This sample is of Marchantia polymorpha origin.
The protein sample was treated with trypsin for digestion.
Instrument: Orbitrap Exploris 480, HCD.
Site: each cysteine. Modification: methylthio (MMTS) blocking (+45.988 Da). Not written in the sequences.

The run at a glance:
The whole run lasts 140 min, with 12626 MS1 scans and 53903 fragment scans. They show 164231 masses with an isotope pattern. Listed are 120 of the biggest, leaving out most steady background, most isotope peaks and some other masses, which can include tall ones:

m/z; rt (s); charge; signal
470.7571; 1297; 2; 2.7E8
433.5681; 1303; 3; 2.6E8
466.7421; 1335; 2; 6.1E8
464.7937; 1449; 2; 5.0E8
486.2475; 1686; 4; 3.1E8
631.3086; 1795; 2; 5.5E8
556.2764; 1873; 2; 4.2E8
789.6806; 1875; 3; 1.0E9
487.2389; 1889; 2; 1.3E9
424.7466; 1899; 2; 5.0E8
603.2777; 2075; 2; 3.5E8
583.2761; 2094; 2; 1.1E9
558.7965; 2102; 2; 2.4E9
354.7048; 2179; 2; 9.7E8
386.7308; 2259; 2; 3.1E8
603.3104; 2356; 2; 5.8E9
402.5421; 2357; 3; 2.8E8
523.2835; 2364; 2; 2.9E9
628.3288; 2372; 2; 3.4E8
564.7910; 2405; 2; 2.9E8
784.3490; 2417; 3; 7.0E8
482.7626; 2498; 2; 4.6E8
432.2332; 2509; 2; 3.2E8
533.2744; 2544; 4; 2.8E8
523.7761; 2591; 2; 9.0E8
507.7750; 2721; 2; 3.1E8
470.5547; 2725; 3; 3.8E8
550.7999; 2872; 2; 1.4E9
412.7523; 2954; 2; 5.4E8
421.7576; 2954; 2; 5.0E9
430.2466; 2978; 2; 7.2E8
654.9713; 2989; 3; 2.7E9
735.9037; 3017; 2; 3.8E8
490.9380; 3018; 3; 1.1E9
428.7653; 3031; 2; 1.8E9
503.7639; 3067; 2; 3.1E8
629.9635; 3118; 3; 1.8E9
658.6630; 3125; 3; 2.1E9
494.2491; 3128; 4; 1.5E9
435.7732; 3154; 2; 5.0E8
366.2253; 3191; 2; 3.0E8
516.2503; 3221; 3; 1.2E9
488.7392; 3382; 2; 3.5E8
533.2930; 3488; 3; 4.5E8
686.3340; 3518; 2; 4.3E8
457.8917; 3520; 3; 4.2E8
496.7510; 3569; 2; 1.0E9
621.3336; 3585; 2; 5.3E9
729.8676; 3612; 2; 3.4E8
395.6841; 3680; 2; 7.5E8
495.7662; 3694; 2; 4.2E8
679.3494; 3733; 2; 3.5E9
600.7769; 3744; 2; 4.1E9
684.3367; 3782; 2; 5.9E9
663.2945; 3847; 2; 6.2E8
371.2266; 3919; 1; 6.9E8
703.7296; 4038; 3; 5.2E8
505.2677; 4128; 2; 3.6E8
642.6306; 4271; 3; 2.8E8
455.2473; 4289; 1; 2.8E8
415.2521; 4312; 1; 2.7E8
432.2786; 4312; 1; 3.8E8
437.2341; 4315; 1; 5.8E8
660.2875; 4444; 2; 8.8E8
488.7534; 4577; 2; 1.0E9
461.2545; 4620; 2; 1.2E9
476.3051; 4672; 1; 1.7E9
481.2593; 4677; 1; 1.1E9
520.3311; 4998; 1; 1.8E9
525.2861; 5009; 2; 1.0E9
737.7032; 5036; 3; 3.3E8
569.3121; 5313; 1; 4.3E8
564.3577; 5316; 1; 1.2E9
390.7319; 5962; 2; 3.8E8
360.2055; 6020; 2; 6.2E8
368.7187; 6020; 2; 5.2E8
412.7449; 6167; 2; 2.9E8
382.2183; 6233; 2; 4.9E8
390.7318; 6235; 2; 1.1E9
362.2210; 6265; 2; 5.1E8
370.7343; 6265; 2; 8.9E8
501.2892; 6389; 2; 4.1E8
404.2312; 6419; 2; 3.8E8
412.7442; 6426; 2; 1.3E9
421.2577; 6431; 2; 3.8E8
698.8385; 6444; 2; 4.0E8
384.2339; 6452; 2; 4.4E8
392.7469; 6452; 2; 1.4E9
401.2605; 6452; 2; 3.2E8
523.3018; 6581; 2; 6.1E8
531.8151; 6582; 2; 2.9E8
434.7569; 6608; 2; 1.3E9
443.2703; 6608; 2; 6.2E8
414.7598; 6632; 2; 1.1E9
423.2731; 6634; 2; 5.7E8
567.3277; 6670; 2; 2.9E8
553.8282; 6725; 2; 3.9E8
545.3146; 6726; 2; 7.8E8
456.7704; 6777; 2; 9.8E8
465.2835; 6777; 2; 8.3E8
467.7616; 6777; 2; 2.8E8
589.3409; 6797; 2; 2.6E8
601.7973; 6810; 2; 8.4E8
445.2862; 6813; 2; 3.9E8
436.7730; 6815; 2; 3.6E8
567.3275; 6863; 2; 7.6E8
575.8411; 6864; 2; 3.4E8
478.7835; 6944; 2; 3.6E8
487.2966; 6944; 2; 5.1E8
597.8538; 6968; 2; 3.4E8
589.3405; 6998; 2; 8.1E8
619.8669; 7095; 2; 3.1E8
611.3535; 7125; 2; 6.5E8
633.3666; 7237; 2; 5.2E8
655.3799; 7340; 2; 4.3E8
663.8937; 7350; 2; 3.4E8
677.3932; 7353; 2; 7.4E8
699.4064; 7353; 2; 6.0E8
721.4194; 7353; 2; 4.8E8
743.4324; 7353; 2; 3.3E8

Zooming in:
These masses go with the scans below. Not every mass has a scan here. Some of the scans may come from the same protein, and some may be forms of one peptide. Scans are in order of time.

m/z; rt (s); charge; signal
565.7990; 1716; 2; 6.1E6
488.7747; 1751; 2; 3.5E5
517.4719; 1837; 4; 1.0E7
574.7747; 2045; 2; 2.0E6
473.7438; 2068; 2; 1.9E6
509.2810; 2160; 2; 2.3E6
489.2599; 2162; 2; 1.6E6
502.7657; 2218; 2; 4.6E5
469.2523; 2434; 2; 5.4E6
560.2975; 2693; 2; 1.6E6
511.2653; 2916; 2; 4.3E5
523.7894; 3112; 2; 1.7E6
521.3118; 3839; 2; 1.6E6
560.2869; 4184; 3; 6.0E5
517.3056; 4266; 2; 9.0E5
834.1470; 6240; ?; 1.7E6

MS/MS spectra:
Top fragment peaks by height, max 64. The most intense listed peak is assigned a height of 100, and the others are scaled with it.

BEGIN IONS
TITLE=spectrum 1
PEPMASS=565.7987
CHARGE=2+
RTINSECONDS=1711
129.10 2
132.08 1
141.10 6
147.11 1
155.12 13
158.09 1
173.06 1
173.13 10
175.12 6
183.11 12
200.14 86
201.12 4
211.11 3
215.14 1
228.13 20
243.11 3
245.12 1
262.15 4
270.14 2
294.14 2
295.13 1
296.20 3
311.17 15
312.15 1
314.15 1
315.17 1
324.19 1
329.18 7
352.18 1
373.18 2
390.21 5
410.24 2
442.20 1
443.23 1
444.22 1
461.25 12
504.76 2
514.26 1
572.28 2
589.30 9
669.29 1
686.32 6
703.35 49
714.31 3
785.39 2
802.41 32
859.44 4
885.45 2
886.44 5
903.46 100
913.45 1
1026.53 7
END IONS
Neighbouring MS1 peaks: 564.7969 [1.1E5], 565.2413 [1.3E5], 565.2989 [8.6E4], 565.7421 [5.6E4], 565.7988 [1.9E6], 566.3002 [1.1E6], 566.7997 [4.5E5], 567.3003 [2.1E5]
Matched peaks:
- 158.09: y1-NH3
- 173.13: internal TV-CO
- 175.12: y1
- 183.11: internal TV-H2O
- 200.14: a2
- 201.12: internal TV
- 211.11: b2-NH3
- 215.14: internal IT
- 228.13: b2
- 243.11: internal NQ
- 245.12: y2-NH3
- 262.15: y2
- 311.17: b3-H2O
- 312.15: b3-NH3
- 314.15: internal NQA
- 315.17: internal TVN
- 329.18: b3
- 352.18: y6++
- 373.18: y3-NH3
- 390.21: y3
- 410.24: b4-H2O
- 442.20: internal NQAQ
- 443.23: y8-H2O++
- 444.22: y4-NH3
- 461.25: y4
- 572.28: y5-NH3
- 589.30: y5
- 686.32: y6-NH3
- 703.35: y6
- 785.39: y7-NH3
- 802.41: y7
- 885.45: y8-H2O
- 886.44: y8-NH3
- 903.46: y8
Interpretation: NITVNQAQSR [0.99]

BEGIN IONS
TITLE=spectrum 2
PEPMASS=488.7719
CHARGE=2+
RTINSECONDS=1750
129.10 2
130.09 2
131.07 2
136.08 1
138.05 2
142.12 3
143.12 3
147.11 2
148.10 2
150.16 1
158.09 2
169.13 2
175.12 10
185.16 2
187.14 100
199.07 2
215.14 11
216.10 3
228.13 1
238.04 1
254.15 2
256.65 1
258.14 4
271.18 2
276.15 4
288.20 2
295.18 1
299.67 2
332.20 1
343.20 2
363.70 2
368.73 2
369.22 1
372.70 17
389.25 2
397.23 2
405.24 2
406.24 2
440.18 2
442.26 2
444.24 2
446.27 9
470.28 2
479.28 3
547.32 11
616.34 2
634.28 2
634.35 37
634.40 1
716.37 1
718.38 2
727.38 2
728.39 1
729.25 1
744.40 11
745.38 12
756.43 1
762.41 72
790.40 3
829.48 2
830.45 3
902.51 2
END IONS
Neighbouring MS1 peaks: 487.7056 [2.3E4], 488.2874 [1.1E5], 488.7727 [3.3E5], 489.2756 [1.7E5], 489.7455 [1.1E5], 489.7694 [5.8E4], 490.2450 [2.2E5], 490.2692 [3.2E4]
Matched peaks:
- 158.09: y1-NH3
- 175.12: y1
- 187.14: a2
- 215.14: b2
- 216.10: internal QS
- 271.18: y2-NH3
- 288.20: y2
- 343.20: b3
- 372.70: y7-H2O++
- 389.25: y3
- 446.27: y4
- 547.32: y5
- 616.34: y6-H2O
- 634.35: y6
- 744.40: y7-H2O
- 745.38: y7-NH3
- 762.41: y7
Interpretation: TIQSTGTIR [0.99]

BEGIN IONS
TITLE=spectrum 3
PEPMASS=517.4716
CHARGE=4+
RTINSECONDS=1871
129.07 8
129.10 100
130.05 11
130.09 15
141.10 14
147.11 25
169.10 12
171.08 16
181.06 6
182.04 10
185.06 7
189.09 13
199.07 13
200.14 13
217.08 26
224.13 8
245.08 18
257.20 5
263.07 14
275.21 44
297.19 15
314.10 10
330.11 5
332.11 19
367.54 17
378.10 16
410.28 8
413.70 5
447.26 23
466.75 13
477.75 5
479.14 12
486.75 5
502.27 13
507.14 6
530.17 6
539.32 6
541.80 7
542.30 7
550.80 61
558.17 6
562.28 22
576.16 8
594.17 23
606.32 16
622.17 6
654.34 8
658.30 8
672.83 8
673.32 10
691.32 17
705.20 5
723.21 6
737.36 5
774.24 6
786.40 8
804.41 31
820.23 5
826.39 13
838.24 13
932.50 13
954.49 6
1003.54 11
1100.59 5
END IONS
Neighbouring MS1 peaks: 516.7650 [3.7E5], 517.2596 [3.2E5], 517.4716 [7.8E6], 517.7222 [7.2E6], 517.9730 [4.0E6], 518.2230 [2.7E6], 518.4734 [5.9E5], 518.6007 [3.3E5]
Matched peaks: nothing assigned
Interpretation: none found

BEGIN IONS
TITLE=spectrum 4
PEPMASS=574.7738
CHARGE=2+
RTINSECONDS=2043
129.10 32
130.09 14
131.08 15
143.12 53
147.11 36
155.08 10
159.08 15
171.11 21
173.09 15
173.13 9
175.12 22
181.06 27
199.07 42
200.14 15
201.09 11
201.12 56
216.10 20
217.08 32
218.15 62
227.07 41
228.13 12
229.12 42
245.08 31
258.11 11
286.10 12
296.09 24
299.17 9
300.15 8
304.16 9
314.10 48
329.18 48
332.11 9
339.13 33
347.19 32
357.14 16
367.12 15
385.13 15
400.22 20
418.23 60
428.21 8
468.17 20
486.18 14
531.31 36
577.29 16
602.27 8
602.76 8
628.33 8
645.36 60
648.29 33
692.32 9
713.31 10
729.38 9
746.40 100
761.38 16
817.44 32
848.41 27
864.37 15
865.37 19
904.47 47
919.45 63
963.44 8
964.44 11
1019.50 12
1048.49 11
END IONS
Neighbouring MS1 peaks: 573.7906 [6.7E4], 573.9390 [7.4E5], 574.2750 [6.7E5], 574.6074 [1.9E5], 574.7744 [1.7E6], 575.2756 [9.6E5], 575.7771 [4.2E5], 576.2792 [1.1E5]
Matched peaks:
- 129.10: y1-H2O
- 130.09: y1-NH3
- 131.08: internal SA-CO
- 147.11: y1
- 155.08: internal AT-H2O
- 159.08: internal SA
- 173.09: internal AT
- 200.14: y2-H2O
- 201.09: internal AE
- 201.12: y2-NH3
- 216.10: internal TN
- 217.08: a2
- 218.15: y2
- 227.07: b2-H2O
- 228.13: internal NL
- 245.08: b2
- 299.17: internal NLA
- 314.10: b3-H2O
- 329.18: y3-H2O
- 332.11: b3
- 347.19: y3
- 385.13: b4-H2O
- 400.22: y4-H2O
- 418.23: y4
- 428.21: internal NLAE
- 486.18: b5-H2O
- 531.31: y5
- 628.33: y6-NH3
- 645.36: y6
- 713.31: b7-H2O
- 729.38: y7-NH3
- 746.40: y7
- 817.44: y8
- 904.47: y9
- 1019.50: y10
Interpretation: EDSATNLAEAK [0.99]
Probable co-eluting peptide: VEASLSQEER (2+, m/z 574.28): y1 175.12, b2 229.12, b3 300.15, y2 304.16, y5 648.29, y6 761.38, y7 848.41, y8 919.45, y9 1048.49

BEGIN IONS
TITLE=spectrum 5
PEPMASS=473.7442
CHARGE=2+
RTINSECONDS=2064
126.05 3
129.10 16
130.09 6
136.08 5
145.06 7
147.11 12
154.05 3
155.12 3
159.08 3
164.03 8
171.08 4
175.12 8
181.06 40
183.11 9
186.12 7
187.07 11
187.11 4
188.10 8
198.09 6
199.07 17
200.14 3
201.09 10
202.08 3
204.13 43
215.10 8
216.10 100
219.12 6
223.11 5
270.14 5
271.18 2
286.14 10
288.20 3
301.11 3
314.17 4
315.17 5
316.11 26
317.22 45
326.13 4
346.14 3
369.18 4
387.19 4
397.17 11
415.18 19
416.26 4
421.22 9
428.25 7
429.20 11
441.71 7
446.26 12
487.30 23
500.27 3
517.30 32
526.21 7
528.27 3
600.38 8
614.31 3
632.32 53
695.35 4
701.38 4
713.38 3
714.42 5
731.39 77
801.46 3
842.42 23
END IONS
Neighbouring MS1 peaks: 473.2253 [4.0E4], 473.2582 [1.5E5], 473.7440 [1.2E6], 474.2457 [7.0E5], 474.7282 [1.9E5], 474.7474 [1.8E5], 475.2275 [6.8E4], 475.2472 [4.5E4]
Matched peaks:
- 129.10: y1-H2O
- 130.09: y1-NH3
- 147.11: y1
- 159.08: internal DA-CO
- 186.12: y2-H2O
- 187.07: internal DA
- 187.11: y2-NH3
- 188.10: a2
- 198.09: b2-H2O
- 199.07: b2-NH3
- 201.09: internal AE
- 204.13: y2
- 215.10: internal VD
- 216.10: b2
- 286.14: internal VDA
- 314.17: internal AEL
- 315.17: b3
- 316.11: internal DAE
- 317.22: y3
- 415.18: internal VDAE
- 421.22: y8-H2O++
- 428.25: y4-H2O
- 429.20: internal DAEL
- 446.26: y4
- 500.27: y5-NH3
- 517.30: y5
- 614.31: y6-H2O
- 632.32: y6
- 713.38: y7-H2O
- 731.39: y7
- 842.42: y8-NH3
Interpretation: SQVDAELGK [0.99]
Probable co-eluting peptide: SGSNIAQIR (2+, m/z 473.26): b2 145.06, y1 175.12, y2 288.20, b4 346.14, y3 416.26, y4 487.30, y5 600.38, y6 714.42, y7 801.46

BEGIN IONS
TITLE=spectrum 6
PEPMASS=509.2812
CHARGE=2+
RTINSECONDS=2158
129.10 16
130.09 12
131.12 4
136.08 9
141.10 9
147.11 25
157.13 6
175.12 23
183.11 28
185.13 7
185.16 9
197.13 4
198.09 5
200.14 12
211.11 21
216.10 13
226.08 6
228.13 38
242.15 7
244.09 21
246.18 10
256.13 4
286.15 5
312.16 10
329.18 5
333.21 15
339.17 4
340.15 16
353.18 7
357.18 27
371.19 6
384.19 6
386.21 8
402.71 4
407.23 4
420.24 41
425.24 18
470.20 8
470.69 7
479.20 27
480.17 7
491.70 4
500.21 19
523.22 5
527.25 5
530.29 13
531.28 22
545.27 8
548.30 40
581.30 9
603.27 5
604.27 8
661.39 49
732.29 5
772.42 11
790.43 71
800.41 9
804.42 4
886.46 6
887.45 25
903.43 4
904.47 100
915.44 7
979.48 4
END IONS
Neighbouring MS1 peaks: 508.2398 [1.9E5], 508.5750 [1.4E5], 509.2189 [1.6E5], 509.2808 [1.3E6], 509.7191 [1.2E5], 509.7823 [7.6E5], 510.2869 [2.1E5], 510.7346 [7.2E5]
Matched peaks:
- 129.10: y1-H2O
- 130.09: y1-NH3
- 147.11: y1
- 198.09: internal QS-H2O
- 200.14: a2
- 211.11: b2-NH3
- 216.10: internal QS
- 226.08: internal NE-H2O
- 228.13: b2
- 242.15: internal LQ
- 244.09: internal NE
- 246.18: y2
- 329.18: a3
- 333.21: y3
- 339.17: b3-H2O
- 340.15: b3-NH3
- 353.18: internal ELQ-H2O
- 357.18: b3
- 371.19: internal ELQ
- 420.24: y4
- 530.29: y5-H2O
- 531.28: y5-NH3
- 548.30: y5
- 661.39: y6
- 772.42: y7-H2O
- 790.43: y7
- 886.46: y8-H2O
- 887.45: y8-NH3
- 904.47: y8
Interpretation: INELQSSVK [0.99]

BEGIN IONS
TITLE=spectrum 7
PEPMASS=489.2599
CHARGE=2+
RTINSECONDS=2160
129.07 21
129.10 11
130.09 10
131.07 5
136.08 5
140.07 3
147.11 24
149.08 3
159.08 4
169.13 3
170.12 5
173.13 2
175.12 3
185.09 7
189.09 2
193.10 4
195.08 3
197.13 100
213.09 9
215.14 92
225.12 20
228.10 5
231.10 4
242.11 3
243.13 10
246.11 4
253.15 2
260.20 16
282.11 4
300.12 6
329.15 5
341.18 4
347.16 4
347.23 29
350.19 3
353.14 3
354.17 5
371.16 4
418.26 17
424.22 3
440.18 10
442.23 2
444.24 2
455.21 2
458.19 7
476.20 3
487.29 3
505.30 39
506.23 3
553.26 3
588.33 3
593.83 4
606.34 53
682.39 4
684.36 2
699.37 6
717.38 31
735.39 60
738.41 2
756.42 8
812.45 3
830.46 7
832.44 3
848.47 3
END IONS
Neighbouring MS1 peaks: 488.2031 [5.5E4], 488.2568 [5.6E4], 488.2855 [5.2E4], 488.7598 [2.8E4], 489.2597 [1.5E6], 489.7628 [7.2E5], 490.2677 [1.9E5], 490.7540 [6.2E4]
Matched peaks:
- 129.10: y1-H2O
- 130.09: y1-NH3
- 147.11: y1
- 159.08: internal SA
- 189.09: internal TS
- 213.09: internal ET-H2O
- 215.14: a2
- 225.12: b2-H2O
- 228.10: internal SAS-H2O
- 231.10: internal ET
- 243.13: b2
- 246.11: internal SAS
- 253.15: y5++
- 260.20: y2
- 347.16: internal TSAS
- 347.23: y3
- 354.17: b3-H2O
- 418.26: y4
- 455.21: b4-H2O
- 487.29: y5-H2O
- 505.30: y5
- 588.33: y6-H2O
- 606.34: y6
- 717.38: y7-H2O
- 735.39: y7
- 830.46: y8-H2O
- 848.47: y8
Interpretation: EIETSASLK [0.99]

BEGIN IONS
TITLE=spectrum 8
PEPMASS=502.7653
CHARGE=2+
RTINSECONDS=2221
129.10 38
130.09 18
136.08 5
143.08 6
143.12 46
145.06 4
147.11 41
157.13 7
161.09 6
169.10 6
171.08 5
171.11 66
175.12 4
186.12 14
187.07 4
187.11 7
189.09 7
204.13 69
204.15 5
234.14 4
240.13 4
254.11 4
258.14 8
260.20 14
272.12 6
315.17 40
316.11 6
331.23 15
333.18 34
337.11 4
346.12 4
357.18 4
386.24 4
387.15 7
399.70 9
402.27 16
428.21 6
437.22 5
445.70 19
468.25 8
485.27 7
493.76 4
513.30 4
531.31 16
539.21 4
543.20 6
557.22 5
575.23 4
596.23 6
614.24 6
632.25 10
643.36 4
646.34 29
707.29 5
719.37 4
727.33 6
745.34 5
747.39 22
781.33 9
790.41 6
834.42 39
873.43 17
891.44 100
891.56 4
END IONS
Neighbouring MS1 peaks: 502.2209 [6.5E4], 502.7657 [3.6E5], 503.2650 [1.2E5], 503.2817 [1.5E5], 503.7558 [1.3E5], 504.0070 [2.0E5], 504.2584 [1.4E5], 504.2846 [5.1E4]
Matched peaks:
- 129.10: y1-H2O
- 130.09: y1-NH3
- 143.08: internal AA
- 143.12: a2
- 145.06: internal GS
- 147.11: y1
- 161.09: internal ST-CO
- 171.08: internal ST-H2O
- 171.11: b2
- 189.09: internal ST
- 240.13: b3-H2O
- 254.11: internal EAA-H2O
- 258.14: b3
- 260.20: y2
- 272.12: internal EAA
- 316.11: internal DEA
- 331.23: y3
- 346.12: internal TDE
- 387.15: internal DEAA
- 402.27: y4
- 437.22: y9-H2O++
- 493.76: precursor-H2O++
- 513.30: y5-H2O
- 531.31: y5
- 646.34: y6
- 727.33: b8-H2O
- 745.34: b8
- 747.39: y7
- 834.42: y8
- 873.43: y9-H2O
- 891.44: y9
Interpretation: LGSTDEAALK [0.99]

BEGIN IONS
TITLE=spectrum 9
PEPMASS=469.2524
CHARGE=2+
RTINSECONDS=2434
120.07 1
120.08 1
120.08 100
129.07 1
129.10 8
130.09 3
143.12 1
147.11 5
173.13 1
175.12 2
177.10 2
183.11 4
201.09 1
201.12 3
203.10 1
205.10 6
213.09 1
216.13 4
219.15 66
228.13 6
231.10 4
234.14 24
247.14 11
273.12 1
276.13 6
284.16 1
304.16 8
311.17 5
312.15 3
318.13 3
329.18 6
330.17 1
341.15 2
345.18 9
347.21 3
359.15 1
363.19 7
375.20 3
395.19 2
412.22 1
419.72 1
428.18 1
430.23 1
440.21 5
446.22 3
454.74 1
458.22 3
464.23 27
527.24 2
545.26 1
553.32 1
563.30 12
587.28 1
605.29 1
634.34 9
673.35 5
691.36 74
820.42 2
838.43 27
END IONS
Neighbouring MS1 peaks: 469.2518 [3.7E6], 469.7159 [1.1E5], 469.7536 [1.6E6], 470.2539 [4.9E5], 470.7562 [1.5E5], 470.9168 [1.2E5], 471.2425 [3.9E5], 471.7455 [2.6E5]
Matched peaks:
- 120.08: imm F
- 129.07: internal GA
- 129.10: y1-H2O
- 130.09: y1-NH3
- 147.11: y1
- 173.13: internal VT-CO
- 177.10: internal FG-CO
- 183.11: internal VT-H2O
- 201.12: internal VT
- 203.10: internal TE-CO
- 205.10: internal FG
- 213.09: internal TE-H2O
- 216.13: y2-H2O
- 219.15: a2
- 228.13: internal GAV
- 231.10: internal TE
- 234.14: y2
- 247.14: b2
- 276.13: internal FGA
- 304.16: b3
- 312.15: internal VTE-H2O
- 318.13: internal TES
- 329.18: internal GAVT
- 330.17: internal VTE
- 345.18: y3-H2O
- 347.21: a4
- 363.19: y3
- 375.20: b4
- 419.72: y8++
- 446.22: y4-H2O
- 464.23: y4
- 563.30: y5
- 634.34: y6
- 673.35: y7-H2O
- 691.36: y7
- 820.42: y8-H2O
- 838.43: y8
Interpretation: VFGAVTESK [0.99]

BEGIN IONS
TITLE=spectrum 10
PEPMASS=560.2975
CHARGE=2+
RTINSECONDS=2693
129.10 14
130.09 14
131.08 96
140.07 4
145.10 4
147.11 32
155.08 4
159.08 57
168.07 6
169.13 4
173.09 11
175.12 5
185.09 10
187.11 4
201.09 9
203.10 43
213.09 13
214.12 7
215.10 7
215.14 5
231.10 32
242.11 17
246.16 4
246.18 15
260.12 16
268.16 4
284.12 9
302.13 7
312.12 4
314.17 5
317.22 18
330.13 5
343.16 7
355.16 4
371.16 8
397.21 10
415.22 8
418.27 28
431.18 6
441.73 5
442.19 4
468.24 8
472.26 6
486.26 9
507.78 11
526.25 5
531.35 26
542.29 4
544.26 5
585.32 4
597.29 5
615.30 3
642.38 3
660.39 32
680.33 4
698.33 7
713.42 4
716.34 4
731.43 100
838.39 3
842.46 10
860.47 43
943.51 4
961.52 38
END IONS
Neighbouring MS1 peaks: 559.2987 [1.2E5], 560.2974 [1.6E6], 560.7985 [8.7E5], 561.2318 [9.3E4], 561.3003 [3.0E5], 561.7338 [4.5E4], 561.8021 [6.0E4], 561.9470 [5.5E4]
Matched peaks:
- 129.10: y1-H2O
- 130.09: y1-NH3
- 131.08: a2
- 145.10: internal AT-CO
- 147.11: y1
- 155.08: internal AT-H2O
- 159.08: b2
- 173.09: internal AT
- 201.09: internal EA
- 203.10: internal TE-CO
- 213.09: internal TE-H2O
- 215.14: internal LT
- 231.10: internal TE
- 242.11: b3-H2O
- 246.18: y2
- 260.12: b3
- 284.12: internal ATE-H2O
- 302.13: internal ATE
- 312.12: internal EAE-H2O
- 314.17: internal AEL
- 317.22: y3
- 330.13: internal EAE
- 371.16: b4-H2O
- 415.22: internal AELT
- 418.27: y4
- 431.18: internal TEAE
- 442.19: b5-H2O
- 472.26: y9-H2O++
- 507.78: y10-H2O++
- 531.35: y5
- 642.38: y6-H2O
- 660.39: y6
- 713.42: y7-H2O
- 731.43: y7
- 842.46: y8-H2O
- 860.47: y8
- 943.51: y9-H2O
- 961.52: y9
Interpretation: SATEAELTAVK [0.99]

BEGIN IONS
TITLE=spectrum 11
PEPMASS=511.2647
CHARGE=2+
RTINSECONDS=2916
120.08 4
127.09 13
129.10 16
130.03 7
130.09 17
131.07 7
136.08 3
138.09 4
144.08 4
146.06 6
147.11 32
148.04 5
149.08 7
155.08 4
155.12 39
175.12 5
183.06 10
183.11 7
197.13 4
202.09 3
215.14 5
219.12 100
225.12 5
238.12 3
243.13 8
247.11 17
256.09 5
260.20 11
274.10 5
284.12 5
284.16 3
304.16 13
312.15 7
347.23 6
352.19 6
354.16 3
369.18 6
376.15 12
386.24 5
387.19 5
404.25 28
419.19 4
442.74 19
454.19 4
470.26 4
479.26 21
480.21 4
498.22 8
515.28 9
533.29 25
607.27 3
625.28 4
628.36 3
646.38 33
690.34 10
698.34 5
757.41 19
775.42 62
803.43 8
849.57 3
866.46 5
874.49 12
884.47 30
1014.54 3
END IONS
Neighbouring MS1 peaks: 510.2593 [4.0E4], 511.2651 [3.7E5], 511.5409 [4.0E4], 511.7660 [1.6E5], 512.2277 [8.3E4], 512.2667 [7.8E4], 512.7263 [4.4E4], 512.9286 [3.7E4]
Matched peaks:
- 129.10: y1-H2O
- 130.09: y1-NH3
- 147.11: y1
- 183.11: b2-CH4SO
- 215.14: internal EL-CO
- 219.12: a2
- 225.12: internal EL-H2O
- 243.13: internal EL
- 247.11: b2
- 256.09: internal EGS-H2O
- 260.20: y2
- 274.10: internal EGS
- 312.15: b3-CH4SO
- 347.23: y3
- 376.15: b3
- 386.24: y4-H2O
- 387.19: internal LEGS
- 404.25: y4
- 479.26: precursor-CH4SO++
- 515.28: y5-H2O
- 533.29: y5
- 628.36: y6-H2O
- 646.38: y6
- 698.34: b7-CH4SO
- 757.41: y7-H2O
- 775.42: y7
- 874.49: y8
Interpretation: M[+15.9949]VELEGSIK [0.99]

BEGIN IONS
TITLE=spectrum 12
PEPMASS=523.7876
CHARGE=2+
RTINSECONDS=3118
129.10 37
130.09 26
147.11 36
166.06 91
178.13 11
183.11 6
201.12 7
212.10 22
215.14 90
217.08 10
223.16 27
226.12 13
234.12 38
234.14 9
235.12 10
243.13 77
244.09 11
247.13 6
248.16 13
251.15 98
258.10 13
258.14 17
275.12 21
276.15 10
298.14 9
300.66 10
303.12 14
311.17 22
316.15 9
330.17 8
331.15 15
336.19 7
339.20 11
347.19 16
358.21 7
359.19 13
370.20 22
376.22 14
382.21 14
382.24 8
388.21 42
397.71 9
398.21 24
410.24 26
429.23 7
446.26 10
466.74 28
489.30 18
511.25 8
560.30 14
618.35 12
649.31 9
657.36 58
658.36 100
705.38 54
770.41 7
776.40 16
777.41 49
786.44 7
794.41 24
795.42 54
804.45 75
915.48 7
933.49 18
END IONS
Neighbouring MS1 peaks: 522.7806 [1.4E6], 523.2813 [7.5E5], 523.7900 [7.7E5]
Matched peaks:
- 129.10: y1-H2O
- 130.09: y1-NH3
- 147.11: y1
- 215.14: a2
- 243.13: b2
- 248.16: y2
- 298.14: internal EVS-H2O
- 316.15: internal EVS
- 330.17: internal SEL
- 358.21: y3-H2O
- 359.19: y3-NH3
- 376.22: y3
- 429.23: b4
- 489.30: y4
- 618.35: y5
- 705.38: y6
- 786.44: y7-H2O
- 804.45: y7
- 915.48: y8-H2O
- 933.49: y8
Interpretation: LEVSELQTK [0.99]

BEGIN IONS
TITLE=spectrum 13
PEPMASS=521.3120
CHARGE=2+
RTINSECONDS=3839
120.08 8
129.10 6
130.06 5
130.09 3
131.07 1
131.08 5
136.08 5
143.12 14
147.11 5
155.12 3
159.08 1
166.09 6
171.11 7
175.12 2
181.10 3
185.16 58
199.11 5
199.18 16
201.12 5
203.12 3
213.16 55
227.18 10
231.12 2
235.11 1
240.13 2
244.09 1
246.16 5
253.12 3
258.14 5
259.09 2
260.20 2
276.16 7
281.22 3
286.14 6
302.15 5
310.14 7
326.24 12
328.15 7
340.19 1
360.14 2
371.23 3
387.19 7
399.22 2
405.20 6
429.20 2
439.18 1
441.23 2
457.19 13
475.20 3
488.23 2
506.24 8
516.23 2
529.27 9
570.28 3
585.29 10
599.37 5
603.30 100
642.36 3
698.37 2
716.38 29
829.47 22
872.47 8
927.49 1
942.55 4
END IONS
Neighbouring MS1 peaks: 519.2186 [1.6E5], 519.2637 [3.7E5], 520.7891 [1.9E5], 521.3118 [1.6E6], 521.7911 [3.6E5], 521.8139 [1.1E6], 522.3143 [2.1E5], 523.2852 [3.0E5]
Matched peaks:
- 129.10: y1-H2O
- 130.09: y1-NH3
- 147.11: y1
- 181.10: internal PT-H2O
- 185.16: a2
- 199.11: internal PT
- 199.18: internal LI-CO
- 213.16: b2
- 227.18: internal LI
- 258.14: y2-H2O
- 259.09: internal EE
- 276.16: y2
- 302.15: y5++
- 310.14: internal PTE-H2O
- 326.24: b3
- 328.15: internal PTE
- 360.14: internal TEE
- 387.19: y3-H2O
- 405.20: y3
- 441.23: internal IPTE
- 457.19: internal PTEE
- 488.23: y4-H2O
- 506.24: y4
- 585.29: y5-H2O
- 603.30: y5
- 698.37: y6-H2O
- 716.38: y6
- 829.47: y7
- 942.55: y8
Interpretation: VLIIPTEEK [0.99]
Probable co-eluting peptide: LGDIIPADAR (2+, m/z 520.79): b2 171.11, y1 175.12, y2 246.16, b3 286.14, b4 399.22, y5 529.27, y6 642.36, y9 927.49

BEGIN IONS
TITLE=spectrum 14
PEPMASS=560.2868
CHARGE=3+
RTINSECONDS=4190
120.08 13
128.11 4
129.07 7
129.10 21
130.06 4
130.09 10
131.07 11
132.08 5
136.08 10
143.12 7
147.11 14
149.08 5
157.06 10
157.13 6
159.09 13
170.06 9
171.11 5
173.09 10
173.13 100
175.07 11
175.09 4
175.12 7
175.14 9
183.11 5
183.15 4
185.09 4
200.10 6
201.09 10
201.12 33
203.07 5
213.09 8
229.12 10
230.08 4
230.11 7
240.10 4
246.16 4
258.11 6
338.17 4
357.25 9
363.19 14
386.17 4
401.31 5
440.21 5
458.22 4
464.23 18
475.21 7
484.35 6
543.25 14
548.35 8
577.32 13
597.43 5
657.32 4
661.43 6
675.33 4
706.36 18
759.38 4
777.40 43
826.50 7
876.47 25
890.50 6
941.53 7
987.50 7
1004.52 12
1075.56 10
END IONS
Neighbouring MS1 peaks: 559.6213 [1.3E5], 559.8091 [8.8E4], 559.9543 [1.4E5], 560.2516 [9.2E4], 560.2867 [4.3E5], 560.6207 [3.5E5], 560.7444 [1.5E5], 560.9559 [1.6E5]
Matched peaks:
- 129.10: y1-H2O
- 130.09: y1-NH3
- 143.12: internal VA-CO
- 147.11: y1
- 157.06: internal SS-H2O
- 171.11: internal VA
- 173.09: y3-H2O++
- 173.13: a2
- 175.07: internal SS
- 183.11: b2-H2O
- 200.10: internal QA
- 201.09: internal AE
- 201.12: b2
- 230.11: internal TQ
- 363.19: y3
- 458.22: b5-H2O
- 464.23: y4
- 577.32: y5
- 657.32: b7-H2O
- 675.33: b7
- 706.36: y6
- 759.38: y7-H2O
- 777.40: y7
- 876.47: y8
- 987.50: y9-NH3
- 1004.52: y9
- 1075.56: y10
Interpretation: SISSTQAQVAELTSEK [0.99]

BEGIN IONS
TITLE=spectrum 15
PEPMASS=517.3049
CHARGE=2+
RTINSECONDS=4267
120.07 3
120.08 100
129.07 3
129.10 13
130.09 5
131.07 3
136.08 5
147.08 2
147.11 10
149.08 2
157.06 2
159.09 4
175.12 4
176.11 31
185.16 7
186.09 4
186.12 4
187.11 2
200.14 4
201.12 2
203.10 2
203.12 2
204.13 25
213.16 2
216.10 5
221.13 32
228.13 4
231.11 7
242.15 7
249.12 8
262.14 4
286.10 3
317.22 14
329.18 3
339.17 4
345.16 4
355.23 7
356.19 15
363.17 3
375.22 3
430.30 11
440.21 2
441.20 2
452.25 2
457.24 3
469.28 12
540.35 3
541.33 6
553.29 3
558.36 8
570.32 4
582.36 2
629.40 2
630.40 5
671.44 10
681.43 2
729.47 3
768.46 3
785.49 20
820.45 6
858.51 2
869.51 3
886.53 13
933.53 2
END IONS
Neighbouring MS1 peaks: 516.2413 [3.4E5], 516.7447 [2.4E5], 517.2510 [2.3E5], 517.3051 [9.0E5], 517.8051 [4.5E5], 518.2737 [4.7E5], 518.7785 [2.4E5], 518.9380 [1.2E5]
Matched peaks:
- 120.08: imm F
- 129.10: y1-H2O
- 130.09: y1-NH3
- 147.11: y1
- 186.12: y2-H2O
- 187.11: y2-NH3
- 200.14: internal NL-CO
- 204.13: y2
- 216.10: internal TN
- 221.13: a2
- 228.13: internal NL
- 231.11: b2-H2O
- 242.15: internal LQ
- 249.12: b2
- 317.22: y3
- 329.18: internal TNL
- 345.16: b3-H2O
- 355.23: internal LQL
- 356.19: internal NLQ
- 363.17: b3
- 430.30: y4
- 457.24: internal TNLQ
- 469.28: internal NLQL
- 541.33: y5-NH3
- 558.36: y5
- 671.44: y6
- 768.46: y7-NH3
- 785.49: y7
- 869.51: y8-NH3
- 886.53: y8
Interpretation: FTNLQLIGK [0.99]

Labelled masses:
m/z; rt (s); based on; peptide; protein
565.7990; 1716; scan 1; NITVNQAQSR; RRM domain-containing protein (A0A2R6WPF3)
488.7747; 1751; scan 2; TIQSTGTIR; non-specific serine/threonine protein kinase (A0A176WQP5)
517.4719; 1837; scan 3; unknown; -
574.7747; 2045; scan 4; EDSATNLAEAK; non-specific serine/threonine protein kinase (A0A176WQP5)
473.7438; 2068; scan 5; SQVDAELGK; C2 domain-containing protein (A0A176WS12)
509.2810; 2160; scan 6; INELQSSVK; C2 domain-containing protein (A0A176WS12)
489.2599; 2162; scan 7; EIETSASLK; C2 domain-containing protein (A0A176WS12)
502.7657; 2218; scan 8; LGSTDEAALK; non-specific serine/threonine protein kinase (A0A176WQP5)
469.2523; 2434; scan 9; VFGAVTESK; RRM domain-containing protein (A0A2R6WPF3)
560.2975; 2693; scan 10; SATEAELTAVK; C2 domain-containing protein (A0A176WS12)
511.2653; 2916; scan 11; M[+15.9949]VELEGSIK; C2 domain-containing protein (A0A176WS12)
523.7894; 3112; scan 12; LEVSELQTK; C2 domain-containing protein (A0A176WS12)
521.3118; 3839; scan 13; VLIIPTEEK; non-specific serine/threonine protein kinase (A0A176WQP5)
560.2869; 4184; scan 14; SISSTQAQVAELTSEK; C2 domain-containing protein (A0A176WS12)
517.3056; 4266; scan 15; FTNLQLIGK; non-specific serine/threonine protein kinase (A0A176WQP5)
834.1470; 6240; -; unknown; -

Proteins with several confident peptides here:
- Scans 1 and 9: 2 peptides of RRM domain-containing protein (MARPO_0069s0062, A0A2R6WPF3). These scans cover residues 32-40 and 80-89 of its 186 residues.
- Scans 2, 4, 8, 13 and 15: 5 peptides of non-specific serine/threonine protein kinase (AXG93_2587s1440, A0A176WQP5). These scans cover residues 102-110, 425-433, 607-617, 743-752 and 761-769 of its 828 residues.
- Scans 5, 6, 7, 10, 11, 12 and 14: 7 peptides of C2 domain-containing protein (AXG93_879s1070, A0A176WS12). These scans cover residues 1116-1133, 1148-1156, 1280-1295, 1303-1311, 1316-1324 and 1345-1355 of its 1505 residues.